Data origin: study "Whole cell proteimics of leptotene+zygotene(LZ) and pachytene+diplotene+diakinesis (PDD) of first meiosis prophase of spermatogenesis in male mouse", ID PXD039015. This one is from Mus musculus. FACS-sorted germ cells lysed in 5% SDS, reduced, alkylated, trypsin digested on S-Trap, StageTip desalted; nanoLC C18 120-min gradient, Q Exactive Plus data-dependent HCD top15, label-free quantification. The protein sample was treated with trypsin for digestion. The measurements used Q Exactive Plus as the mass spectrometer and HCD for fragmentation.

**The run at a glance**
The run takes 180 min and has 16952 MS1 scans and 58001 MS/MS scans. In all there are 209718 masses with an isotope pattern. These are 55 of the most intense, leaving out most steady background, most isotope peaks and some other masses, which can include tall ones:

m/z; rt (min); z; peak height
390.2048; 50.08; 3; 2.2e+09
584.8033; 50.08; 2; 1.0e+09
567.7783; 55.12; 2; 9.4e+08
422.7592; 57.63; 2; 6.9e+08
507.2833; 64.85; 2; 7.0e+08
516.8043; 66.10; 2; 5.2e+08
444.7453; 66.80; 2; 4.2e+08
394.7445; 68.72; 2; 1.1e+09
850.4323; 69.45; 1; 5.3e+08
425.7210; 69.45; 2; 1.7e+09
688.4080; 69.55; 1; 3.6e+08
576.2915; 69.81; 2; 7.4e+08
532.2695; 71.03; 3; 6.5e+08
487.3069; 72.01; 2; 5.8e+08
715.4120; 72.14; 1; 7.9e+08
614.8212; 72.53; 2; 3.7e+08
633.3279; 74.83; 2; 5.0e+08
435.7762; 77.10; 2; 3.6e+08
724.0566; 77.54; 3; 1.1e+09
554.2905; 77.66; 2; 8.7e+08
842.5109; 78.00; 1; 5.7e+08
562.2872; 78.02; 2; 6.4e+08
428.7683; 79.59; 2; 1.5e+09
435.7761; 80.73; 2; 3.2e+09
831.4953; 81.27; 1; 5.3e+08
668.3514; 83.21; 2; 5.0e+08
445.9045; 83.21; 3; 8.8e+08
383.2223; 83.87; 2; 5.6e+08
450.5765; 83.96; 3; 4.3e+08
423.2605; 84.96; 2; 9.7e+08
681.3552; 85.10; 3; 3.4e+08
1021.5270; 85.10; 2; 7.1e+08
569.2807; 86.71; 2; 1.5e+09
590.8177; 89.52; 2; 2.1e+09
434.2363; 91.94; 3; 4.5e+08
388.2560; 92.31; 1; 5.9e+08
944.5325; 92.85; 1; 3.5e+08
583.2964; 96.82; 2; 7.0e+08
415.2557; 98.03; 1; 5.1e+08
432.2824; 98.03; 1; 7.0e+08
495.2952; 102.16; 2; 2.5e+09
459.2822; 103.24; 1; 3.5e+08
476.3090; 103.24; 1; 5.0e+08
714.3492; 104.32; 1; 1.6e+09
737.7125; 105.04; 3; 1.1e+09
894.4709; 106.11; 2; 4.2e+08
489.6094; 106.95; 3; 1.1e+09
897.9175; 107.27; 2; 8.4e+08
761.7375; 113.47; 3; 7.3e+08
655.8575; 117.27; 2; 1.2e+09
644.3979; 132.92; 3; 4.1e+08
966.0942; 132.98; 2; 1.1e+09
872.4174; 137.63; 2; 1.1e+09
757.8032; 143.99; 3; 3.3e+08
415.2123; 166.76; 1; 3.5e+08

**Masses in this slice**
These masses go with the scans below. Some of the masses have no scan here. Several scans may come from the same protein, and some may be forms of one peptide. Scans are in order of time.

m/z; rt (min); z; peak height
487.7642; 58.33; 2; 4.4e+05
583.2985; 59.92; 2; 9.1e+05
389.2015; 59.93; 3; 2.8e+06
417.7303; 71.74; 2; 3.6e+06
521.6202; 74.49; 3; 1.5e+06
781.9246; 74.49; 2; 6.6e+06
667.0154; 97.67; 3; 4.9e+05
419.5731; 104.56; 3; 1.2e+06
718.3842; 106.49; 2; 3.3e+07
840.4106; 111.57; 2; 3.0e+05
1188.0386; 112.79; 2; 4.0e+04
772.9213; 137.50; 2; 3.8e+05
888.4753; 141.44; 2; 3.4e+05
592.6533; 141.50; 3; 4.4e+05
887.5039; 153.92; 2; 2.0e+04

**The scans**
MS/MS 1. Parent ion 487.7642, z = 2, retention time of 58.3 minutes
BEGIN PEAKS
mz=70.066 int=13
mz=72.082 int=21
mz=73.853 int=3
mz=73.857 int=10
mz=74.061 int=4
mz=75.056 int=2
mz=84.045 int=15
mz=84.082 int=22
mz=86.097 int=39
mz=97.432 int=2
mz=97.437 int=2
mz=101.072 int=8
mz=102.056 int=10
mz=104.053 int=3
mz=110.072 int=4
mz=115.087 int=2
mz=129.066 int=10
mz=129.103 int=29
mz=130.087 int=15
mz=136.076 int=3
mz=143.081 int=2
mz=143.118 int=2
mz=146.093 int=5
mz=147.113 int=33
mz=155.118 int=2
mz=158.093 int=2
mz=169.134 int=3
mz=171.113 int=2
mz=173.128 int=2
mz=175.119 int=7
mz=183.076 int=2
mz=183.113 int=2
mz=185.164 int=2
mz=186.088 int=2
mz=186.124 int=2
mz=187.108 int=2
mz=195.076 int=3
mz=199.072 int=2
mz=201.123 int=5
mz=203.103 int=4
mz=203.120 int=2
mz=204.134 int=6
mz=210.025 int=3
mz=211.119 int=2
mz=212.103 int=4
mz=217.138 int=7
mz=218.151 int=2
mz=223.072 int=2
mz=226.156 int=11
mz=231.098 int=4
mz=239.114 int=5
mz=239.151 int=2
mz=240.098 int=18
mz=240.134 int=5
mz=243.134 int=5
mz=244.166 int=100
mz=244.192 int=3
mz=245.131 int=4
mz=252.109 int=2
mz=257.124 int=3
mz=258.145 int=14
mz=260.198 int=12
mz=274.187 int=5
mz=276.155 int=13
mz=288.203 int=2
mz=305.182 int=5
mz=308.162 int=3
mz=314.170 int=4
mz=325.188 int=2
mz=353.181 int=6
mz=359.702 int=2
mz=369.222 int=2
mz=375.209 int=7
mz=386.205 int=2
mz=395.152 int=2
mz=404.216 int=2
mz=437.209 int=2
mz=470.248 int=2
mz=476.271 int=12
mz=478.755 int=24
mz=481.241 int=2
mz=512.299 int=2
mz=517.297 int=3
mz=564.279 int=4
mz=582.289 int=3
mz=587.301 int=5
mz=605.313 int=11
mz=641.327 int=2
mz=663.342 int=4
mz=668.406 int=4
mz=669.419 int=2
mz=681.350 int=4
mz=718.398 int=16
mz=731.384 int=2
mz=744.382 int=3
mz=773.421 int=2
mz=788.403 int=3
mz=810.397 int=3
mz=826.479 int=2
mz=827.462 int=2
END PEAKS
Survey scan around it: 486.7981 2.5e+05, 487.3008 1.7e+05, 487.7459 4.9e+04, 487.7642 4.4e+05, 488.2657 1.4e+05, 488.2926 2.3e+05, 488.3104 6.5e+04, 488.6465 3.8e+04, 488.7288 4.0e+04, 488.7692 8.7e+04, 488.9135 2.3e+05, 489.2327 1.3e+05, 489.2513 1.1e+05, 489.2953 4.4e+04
Interpreted peaks:
y1	147.113
y2	276.155
y4	476.271
y5	605.313
y6	718.398
y6^2	359.702
b2	257.124
y1-H2O	129.103
y1-NH3	130.087
y2-H2O	258.145
y5-H2O	587.301
b2-H2O	239.114
b2-NH3	240.098
b3-NH3	353.181
b4-H2O	481.241
b5-H2O	582.289
b6-H2O	681.350
b7-H2O	810.397
a1	101.072
parent-H2O^2	478.755
imm. V	72.082
imm. T	74.061
imm. E-H2O	84.045
imm. K-NH3	84.082
imm. L/I	86.097
imm. E	102.056
Assignment: QQLETVEK
How sure: confident, 99%
Not ruled out: none

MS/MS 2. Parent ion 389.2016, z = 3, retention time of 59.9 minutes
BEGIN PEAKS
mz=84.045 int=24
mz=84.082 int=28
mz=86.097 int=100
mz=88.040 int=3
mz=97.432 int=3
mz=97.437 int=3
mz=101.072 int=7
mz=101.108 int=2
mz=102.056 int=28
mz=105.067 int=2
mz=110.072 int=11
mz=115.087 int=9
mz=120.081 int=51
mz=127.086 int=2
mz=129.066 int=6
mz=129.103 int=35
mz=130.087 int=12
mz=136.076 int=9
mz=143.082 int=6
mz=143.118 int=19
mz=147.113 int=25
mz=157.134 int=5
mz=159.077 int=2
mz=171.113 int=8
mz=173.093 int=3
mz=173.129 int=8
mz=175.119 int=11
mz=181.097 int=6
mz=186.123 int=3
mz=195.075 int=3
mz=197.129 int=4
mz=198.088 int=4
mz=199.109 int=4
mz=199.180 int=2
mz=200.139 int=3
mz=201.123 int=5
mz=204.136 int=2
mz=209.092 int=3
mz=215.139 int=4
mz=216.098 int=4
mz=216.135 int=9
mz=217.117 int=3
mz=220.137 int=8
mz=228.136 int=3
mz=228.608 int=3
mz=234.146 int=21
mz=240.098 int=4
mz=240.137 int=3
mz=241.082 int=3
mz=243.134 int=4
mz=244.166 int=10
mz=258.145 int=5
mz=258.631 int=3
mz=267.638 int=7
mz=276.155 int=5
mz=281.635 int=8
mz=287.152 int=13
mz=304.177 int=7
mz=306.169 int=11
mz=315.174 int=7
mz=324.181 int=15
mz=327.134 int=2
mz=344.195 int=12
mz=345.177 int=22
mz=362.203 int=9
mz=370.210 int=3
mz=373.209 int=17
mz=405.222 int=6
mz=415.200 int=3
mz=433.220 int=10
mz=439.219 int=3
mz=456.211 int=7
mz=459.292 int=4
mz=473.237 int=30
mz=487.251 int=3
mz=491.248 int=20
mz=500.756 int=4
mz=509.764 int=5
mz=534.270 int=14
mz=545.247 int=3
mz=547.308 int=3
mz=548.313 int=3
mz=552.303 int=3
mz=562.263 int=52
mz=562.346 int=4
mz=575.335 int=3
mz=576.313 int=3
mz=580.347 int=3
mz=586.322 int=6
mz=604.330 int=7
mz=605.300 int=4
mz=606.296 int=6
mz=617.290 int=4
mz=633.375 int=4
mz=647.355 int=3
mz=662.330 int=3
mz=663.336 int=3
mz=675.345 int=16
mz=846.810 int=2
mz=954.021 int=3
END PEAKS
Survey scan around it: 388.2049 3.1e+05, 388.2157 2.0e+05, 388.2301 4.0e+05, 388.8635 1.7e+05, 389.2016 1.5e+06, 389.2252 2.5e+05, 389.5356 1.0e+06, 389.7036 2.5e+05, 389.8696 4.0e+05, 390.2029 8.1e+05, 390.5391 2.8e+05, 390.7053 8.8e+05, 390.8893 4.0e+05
Interpreted peaks:
y1	147.113
y2	234.146
y3	362.203
y4	491.248
y5	604.330
y8^2	509.764
b2	304.177
b3	433.220
b3^2	217.117
b4	562.263
b4^2	281.635
b5	675.345
y1-H2O	129.103
y1-NH3	130.087
y2-H2O	216.135
y3-H2O	344.195
y3-NH3	345.177
y3-NH3^2	173.093
y4-H2O	473.237
y5-H2O	586.322
y8-H2O^2	500.756
b2-NH3	287.152
a3	405.222
a4	534.270
a5	647.355
QS-H2O internal	198.088
EL-CO internal	215.139
QS internal	216.098
EL internal	243.134
imm. E-H2O	84.045
imm. K-NH3	84.082
imm. L/I	86.097
imm. Q	101.072
imm. K	101.108
imm. E	102.056
imm. F	120.081
Assignment: FREELEQSK
How sure: confident, 99%
Not ruled out: none

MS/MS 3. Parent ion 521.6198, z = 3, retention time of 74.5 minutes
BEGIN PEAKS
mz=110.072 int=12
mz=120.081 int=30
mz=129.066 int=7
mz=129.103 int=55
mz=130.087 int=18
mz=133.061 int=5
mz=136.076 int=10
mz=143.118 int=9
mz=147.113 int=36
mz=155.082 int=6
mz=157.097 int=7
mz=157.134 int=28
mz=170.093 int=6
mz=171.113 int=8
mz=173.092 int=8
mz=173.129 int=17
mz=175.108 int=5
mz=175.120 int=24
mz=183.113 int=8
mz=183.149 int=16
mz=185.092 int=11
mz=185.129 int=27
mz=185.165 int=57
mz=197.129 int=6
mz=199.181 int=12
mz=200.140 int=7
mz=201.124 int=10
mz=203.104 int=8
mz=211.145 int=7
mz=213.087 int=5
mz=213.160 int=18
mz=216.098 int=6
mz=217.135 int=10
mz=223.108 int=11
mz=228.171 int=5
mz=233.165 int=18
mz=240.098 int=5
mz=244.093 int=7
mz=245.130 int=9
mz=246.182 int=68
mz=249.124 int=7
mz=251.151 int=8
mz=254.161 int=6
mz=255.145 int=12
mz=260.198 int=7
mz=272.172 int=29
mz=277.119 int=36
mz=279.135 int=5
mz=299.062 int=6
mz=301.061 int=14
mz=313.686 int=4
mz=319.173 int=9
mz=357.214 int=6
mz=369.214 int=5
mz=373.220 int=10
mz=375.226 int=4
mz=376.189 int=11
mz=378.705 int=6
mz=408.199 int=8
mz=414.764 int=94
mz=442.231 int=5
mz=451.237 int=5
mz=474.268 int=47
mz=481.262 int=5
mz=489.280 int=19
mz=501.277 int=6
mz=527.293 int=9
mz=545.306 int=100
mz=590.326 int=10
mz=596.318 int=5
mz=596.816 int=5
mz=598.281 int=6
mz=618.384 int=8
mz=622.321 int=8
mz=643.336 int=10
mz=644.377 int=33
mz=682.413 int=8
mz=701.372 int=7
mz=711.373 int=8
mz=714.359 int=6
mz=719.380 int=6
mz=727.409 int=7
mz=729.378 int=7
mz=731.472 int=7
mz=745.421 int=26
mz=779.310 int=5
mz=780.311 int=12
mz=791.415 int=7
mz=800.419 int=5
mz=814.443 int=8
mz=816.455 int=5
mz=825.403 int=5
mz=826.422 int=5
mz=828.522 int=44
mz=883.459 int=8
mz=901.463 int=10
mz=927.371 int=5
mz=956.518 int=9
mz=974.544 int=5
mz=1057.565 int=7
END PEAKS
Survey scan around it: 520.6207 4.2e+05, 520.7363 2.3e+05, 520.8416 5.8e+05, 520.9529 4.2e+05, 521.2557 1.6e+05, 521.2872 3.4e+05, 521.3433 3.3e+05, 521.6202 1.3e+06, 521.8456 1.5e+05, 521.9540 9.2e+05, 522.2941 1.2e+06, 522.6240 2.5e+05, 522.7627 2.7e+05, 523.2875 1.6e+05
Interpreted peaks:
y1	175.120
y2	272.172
y3	373.220
y4	474.268
y5	545.306
y6	644.377
y7	745.421
y8	816.455
b2	185.129
y2-H2O	254.161
y2-NH3	255.145
y5-H2O	527.293
y6-H2O^2	313.686
y7-H2O	727.409
y10-H2O	956.518
y11-H2O	1057.565
b4-H2O	369.214
b8-H2O	729.378
b9-H2O	800.419
b10-H2O	901.463
a2	157.134
Assignment: IATTTTGTATVATTPR
How sure: confident, 99%
Not ruled out: none

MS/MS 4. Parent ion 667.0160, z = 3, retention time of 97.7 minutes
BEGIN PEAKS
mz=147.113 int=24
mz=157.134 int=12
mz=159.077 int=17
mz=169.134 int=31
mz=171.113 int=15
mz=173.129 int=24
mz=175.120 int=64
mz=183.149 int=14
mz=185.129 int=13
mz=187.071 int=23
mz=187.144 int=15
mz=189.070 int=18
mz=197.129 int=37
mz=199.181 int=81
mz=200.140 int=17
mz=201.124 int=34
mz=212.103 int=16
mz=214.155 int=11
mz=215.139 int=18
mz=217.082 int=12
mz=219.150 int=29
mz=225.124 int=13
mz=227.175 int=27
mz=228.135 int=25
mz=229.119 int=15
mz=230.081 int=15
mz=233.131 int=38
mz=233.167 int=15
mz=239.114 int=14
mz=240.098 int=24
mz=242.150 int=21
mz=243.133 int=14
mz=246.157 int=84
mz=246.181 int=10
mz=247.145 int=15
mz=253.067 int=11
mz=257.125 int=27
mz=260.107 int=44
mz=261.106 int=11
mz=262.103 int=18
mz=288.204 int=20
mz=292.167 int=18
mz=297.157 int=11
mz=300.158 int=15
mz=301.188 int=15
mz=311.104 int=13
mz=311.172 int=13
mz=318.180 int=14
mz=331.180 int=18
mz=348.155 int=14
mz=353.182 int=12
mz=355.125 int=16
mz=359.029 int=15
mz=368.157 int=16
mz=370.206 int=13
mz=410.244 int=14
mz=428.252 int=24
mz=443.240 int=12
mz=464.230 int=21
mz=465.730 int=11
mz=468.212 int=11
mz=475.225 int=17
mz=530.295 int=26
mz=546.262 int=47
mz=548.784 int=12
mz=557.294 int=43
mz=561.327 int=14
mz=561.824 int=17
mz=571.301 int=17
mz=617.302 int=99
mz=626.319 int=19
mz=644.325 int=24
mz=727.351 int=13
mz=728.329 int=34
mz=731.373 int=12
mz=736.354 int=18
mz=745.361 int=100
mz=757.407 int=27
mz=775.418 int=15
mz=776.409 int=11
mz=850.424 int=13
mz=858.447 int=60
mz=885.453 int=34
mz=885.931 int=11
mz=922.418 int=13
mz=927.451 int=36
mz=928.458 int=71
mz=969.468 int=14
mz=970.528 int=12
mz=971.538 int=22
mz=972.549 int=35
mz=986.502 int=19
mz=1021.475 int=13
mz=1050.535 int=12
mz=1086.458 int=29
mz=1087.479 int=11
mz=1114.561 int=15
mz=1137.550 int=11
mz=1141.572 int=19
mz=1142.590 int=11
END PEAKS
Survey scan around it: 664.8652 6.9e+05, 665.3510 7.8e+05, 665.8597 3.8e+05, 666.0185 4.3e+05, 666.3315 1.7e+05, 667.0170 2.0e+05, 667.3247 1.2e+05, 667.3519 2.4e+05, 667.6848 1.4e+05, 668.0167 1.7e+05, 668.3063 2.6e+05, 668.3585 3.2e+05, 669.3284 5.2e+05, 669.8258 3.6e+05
Interpreted peaks:
y1	175.120
y2	246.157
y4	475.225
y5	546.262
y6	617.302
y7	745.361
y8	858.447
y9	986.502
y10	1114.561
b2	187.071
b4	428.252
b5	557.294
b6	644.325
b7	757.407
b8^2	443.240
b10	1141.572
b10^2	571.301
y7-H2O	727.351
y7-NH3	728.329
y9-NH3	969.468
y10-H2O^2	548.784
b3-H2O	297.157
b4-H2O	410.244
b6-H2O	626.319
b7-H2O^2	370.206
a2	159.077
AAN internal	257.125
Assignment: DAKLESLQQQLQAANDAR
How sure: confident, 99%
Not ruled out: none

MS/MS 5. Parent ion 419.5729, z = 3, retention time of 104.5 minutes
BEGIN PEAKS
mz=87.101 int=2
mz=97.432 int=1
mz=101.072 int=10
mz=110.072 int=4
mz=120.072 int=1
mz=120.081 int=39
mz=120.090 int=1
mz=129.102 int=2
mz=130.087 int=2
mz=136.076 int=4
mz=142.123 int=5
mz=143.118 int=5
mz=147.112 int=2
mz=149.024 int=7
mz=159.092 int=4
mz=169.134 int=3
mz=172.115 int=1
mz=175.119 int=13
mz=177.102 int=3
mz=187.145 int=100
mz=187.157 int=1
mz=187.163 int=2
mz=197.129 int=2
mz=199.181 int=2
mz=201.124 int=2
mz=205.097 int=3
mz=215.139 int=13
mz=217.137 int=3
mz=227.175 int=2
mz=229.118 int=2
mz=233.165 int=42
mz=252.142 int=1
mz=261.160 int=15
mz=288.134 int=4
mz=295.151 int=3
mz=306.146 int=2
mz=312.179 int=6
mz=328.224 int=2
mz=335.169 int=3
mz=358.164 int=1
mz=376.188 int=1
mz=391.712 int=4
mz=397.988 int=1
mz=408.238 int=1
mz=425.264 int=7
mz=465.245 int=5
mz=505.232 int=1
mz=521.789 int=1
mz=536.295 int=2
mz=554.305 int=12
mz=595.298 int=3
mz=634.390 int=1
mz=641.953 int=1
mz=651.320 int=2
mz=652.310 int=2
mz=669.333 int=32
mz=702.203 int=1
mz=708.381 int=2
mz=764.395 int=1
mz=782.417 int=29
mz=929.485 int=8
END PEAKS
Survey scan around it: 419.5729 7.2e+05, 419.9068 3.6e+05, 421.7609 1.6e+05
Interpreted peaks:
y1	175.119
y2	312.179
y3	425.264
y4	554.305
y5	669.333
y5^2	335.169
y6	782.417
y6^2	391.712
y7	929.485
y7^2	465.245
y8^2	521.789
b2	215.139
b3	328.224
y2-NH3	295.151
y3-NH3	408.238
y4-H2O	536.295
y5-H2O	651.320
y5-NH3	652.310
b2-H2O	197.129
a2	187.145
IL-CO internal	199.181
ID-CO internal	201.124
IL internal	227.175
ID internal	229.118
LF-CO internal	233.165
LF internal	261.160
IDE internal	358.164
FID internal	376.188
FIDE internal	505.232
imm. H	110.072
imm. F	120.081
Assignment: TILFIDEIHR
How sure: confident, 99%
Not ruled out: none

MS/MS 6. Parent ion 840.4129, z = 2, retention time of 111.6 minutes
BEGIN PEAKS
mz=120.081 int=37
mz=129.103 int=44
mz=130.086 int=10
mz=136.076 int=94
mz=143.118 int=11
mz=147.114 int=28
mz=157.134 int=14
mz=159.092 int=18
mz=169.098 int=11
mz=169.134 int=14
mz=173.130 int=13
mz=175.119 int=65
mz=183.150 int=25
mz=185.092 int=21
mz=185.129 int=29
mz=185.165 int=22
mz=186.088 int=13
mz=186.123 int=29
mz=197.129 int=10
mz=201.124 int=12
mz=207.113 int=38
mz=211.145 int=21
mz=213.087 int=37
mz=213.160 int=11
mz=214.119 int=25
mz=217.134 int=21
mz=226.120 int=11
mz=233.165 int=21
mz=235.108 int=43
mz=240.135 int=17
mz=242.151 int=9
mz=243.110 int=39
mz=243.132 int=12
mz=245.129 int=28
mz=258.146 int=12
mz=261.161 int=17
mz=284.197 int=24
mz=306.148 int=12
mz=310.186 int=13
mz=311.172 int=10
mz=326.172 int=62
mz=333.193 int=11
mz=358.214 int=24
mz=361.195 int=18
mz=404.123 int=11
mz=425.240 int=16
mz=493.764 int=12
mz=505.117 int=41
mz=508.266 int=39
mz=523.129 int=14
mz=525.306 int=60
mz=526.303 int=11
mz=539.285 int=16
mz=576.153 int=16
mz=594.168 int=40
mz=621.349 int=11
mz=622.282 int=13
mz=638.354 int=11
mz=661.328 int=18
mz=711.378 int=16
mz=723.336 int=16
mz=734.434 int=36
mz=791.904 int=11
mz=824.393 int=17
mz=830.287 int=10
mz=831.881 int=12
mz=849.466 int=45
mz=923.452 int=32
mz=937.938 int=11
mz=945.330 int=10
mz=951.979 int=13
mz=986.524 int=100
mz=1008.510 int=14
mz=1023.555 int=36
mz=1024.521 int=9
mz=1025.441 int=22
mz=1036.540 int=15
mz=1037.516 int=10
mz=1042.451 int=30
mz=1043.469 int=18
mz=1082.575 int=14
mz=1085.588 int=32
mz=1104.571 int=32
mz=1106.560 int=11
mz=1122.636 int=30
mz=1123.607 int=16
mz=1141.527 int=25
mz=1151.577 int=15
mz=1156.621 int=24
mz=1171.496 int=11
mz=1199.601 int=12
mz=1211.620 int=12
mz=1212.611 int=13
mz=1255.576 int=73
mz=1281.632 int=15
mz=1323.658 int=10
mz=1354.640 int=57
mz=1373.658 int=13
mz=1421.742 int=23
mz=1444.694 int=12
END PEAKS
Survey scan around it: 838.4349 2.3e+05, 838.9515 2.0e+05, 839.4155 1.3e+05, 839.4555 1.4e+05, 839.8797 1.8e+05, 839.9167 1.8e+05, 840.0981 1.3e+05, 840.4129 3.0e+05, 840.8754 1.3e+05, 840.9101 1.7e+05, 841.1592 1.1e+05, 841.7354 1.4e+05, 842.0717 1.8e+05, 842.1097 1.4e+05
Interpreted peaks:
y1	175.119
y6	661.328
y7	824.393
y8	1042.451
y9	1141.527
y10	1255.576
y11	1354.640
b2	213.087
b3	326.172
b4	425.240
b5	539.285
b6	638.354
y8-NH3	1025.441
a2	185.092
imm. Y	136.076
imm. W	159.092
Assignment: DPIVNVW[+31.9898]YSVNGER
How sure: probable, 90%
Not ruled out: none

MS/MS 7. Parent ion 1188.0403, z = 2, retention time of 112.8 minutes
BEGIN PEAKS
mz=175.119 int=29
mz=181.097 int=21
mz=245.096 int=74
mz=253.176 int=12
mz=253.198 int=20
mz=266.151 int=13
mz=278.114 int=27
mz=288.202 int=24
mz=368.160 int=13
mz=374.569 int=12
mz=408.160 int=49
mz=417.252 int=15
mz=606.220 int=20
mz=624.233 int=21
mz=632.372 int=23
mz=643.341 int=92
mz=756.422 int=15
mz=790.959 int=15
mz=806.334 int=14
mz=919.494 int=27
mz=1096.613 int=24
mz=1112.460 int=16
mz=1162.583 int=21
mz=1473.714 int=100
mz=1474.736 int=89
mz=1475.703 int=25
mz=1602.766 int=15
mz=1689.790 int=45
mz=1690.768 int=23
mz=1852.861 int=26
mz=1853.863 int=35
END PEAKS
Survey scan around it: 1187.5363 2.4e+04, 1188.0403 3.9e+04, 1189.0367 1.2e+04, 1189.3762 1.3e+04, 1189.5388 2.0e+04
Interpreted peaks:
y1	175.119
y2	288.202
y3	417.252
y5	643.341
y6	756.422
y7	919.494
y9	1162.583
y12	1473.714
y13	1602.766
y14	1689.790
y15	1852.861
b2	278.114
PM[+15.9949] internal	245.096
PM[+15.9949]Y internal	408.160
PM[+15.9949]YSE internal	624.233
y15 13C	1853.863
Assignment: YNPM[+15.9949]YSEPVDQDYLPEELR picked at isotope +1
How sure: confident, 98%
Not ruled out: none

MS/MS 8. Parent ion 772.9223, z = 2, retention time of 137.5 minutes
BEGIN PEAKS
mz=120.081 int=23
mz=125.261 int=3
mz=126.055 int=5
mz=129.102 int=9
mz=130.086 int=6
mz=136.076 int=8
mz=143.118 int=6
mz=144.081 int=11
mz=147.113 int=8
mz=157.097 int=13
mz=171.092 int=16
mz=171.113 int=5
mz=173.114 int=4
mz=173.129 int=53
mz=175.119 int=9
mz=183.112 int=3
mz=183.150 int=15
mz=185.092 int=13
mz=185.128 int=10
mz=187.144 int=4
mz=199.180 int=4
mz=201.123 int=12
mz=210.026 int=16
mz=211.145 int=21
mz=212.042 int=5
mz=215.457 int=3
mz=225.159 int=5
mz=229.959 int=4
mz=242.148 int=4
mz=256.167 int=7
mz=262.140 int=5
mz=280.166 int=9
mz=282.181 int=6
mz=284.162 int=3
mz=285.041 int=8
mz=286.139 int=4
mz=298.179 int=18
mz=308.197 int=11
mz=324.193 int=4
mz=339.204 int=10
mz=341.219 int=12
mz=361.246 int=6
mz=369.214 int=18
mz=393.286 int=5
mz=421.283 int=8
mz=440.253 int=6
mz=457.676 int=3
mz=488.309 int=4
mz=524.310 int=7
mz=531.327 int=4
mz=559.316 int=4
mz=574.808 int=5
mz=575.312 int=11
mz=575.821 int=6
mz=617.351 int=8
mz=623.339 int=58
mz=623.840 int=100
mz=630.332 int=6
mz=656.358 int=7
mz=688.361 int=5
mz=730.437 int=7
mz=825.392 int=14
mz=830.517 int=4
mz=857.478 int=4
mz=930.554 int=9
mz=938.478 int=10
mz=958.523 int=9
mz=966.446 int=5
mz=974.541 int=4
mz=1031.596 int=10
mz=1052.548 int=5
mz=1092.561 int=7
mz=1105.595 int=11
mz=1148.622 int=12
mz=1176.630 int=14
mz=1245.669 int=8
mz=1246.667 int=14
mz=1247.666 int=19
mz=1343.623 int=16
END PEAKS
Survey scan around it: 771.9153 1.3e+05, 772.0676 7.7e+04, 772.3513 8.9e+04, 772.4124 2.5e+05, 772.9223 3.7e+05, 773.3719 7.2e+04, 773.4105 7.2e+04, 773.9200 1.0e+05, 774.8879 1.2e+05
Interpreted peaks:
y1	147.113
y3	361.246
y4	524.310
y7	857.478
y8	958.523
y9	1105.595
y10	1176.630
y11	1247.666
b2	185.092
b3	298.179
b4	369.214
b5	440.253
b7	688.361
y1-H2O	129.102
y1-NH3	130.086
b3-H2O	280.166
a2	157.097
a4	341.219
LAA internal	256.167
PLA internal	282.181
imm. F	120.081
imm. Y	136.076
Assignment: SPLAAFTSFVYTIK
How sure: confident, 99%
Not ruled out: none

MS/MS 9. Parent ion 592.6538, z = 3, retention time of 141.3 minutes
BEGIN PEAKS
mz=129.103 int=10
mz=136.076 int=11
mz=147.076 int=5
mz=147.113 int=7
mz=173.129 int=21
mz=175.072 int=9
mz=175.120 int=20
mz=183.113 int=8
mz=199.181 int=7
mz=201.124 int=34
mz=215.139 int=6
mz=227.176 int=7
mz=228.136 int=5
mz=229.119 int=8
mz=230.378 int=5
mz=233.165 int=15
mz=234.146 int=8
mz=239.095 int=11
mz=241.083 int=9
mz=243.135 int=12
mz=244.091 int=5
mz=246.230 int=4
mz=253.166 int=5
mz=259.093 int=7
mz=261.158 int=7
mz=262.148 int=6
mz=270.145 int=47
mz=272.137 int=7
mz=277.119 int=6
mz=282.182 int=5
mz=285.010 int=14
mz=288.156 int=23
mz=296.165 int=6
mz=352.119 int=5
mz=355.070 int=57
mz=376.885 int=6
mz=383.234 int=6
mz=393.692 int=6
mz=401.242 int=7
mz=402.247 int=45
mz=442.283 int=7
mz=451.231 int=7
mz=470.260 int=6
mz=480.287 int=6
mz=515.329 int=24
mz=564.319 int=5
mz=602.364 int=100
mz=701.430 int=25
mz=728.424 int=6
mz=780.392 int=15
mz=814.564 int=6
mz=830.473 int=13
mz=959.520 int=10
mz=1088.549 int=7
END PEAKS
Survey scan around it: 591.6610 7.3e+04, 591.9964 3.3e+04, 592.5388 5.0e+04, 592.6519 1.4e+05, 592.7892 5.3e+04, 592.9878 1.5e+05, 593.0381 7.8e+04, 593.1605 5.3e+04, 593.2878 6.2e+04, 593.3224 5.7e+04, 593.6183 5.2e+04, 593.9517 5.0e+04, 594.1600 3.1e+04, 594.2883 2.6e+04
Interpreted peaks:
y1	175.120
y3	402.247
y4	515.329
y5	602.364
y6	701.430
y7	830.473
y8	959.520
y9	1088.549
b2	175.072
b3	288.156
b4	401.242
y2-NH3	272.137
b3-H2O	270.145
b4-H2O	383.234
b5-H2O	470.260
a2	147.076
SL-CO internal	173.129
SL-H2O internal	183.113
LI-CO internal	199.181
SL internal	201.124
LE-CO internal	215.139
LI internal	227.176
LN internal	228.136
EV internal	229.119
EE-H2O internal	241.083
LE internal	243.135
EE internal	259.093
Assignment: SSLISSLEEEVSILNR
How sure: confident, 99%
Not ruled out: none

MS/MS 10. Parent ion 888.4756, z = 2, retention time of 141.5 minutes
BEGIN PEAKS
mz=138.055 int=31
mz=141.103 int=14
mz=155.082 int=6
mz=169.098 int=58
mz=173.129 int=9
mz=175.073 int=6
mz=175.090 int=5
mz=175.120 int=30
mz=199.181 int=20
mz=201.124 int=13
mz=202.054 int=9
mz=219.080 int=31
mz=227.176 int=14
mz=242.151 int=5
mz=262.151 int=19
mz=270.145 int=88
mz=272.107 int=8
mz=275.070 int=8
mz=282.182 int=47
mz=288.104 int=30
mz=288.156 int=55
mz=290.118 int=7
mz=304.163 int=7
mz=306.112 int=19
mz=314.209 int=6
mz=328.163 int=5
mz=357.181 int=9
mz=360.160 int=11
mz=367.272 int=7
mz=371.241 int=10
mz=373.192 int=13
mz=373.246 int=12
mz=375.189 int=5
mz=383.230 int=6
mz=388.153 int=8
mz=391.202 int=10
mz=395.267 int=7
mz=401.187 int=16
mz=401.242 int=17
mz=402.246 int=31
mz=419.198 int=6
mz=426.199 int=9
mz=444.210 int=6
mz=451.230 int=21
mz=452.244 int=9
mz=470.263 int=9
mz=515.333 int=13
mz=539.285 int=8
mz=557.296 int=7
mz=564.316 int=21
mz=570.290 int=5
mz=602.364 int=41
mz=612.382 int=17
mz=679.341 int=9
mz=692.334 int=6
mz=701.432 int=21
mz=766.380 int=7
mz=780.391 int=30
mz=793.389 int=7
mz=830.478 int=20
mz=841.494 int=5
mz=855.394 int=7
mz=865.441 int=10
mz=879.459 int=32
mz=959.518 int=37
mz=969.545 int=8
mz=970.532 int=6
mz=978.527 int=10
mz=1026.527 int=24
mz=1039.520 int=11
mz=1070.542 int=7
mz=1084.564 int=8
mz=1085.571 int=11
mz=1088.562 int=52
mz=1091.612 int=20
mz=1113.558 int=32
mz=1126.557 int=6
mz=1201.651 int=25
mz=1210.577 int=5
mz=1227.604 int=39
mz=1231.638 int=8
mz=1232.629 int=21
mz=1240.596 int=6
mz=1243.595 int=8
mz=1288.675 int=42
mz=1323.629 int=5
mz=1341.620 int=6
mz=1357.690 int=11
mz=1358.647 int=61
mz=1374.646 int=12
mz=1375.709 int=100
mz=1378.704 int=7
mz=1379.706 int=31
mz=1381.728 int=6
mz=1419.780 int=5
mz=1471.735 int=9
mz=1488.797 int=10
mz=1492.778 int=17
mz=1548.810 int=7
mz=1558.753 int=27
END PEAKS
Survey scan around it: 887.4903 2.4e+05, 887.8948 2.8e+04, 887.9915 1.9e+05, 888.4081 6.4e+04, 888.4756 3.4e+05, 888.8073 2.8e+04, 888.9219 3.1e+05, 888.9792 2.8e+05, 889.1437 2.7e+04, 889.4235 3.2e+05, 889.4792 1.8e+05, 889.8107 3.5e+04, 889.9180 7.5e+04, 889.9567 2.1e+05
The same neutral mass as scan 9, at another charge and at about the same time. Shared peaks include that scan's y1, y3, y4, y5, y6, y7, y8 and y9.
Interpreted peaks:
y1	175.120
y3	402.246
y4	515.333
y5	602.364
y6	701.432
y7	830.478
y8	959.518
y9	1088.562
y10	1201.651
y11	1288.675
y12	1375.709
y13	1488.797
b2	175.073
b3	288.156
b4	401.242
y9-H2O	1070.542
y12-H2O	1357.690
b3-H2O	270.145
b4-H2O	383.230
b5-H2O	470.263
b6-H2O	557.296
b12-H2O	1243.595
a4	373.246
parent-H2O^2	879.459
SLI internal	314.209
Assignment: SSLISSLEEEVSILNR
How sure: confident, 99%
Not ruled out: none
Likely interfering peptide: AM[+15.9949]SIMNSFVTDIFER [z=2] - b2 219.080, y2 304.163, b3 306.112, b4 419.198, y3 451.230, y4 564.316, y5 679.341, y6 780.391, y8 1026.527, y9 1113.558, y10 1227.604, y11 1358.647, y12 1471.735, y13 1558.753

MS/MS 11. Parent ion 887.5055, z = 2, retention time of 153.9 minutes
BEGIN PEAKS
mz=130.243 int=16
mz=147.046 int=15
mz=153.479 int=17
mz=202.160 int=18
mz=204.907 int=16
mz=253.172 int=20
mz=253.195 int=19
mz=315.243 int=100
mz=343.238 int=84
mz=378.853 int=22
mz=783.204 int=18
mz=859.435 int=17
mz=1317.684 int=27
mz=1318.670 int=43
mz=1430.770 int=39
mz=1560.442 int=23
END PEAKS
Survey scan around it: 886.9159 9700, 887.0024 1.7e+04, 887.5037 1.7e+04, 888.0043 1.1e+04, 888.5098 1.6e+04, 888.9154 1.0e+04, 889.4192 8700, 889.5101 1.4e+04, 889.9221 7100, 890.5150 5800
Interpreted peaks:
y10	1318.670
b3	343.238
a3	315.243
Assignment: KTILFIDEIHRFNK
How sure: possible, 60%
Not ruled out: none

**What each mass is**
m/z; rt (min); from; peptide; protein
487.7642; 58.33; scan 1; QQLETVEK; Numa1
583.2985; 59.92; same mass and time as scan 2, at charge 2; FREELEQSK; Numa1
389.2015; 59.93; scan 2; FREELEQSK; Numa1
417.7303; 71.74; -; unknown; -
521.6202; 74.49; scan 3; IATTTTGTATVATTPR; Numa1
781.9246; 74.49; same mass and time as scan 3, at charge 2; IATTTTGTATVATTPR; Numa1
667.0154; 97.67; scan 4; DAKLESLQQQLQAANDAR; Numa1
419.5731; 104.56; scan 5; TILFIDEIHR; Wrnip1
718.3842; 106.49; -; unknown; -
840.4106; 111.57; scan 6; DPIVNVW[+31.9898]YSVNGER; Eif3i
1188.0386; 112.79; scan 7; YNPM[+15.9949]YSEPVDQDYLPEELR picked at isotope +1; Wrnip1
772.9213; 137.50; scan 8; SPLAAFTSFVYTIK; Rad51b
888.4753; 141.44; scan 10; SSLISSLEEEVSILNR; Numa1
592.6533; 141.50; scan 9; SSLISSLEEEVSILNR; Numa1
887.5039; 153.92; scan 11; KTILFIDEIHRFNK (uncertain); Wrnip1, if the peptide is right

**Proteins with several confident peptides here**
- Scans 1, 2, 3, 4, 9 and 10: 5 peptides of Nuclear mitotic apparatus protein 1 (Numa1, E9Q7G0). These scans cover residues 598-605, 608-625, 1220-1235, 1377-1385 and 2072-2087 of its 2094 residues.
- Scans 5 and 7: 2 peptides of ATPase WRNIP1 (Wrnip1, Q91XU0). These scans cover residues 318-327 and 632-650 of its 660 residues. Scan 11 may belong here too.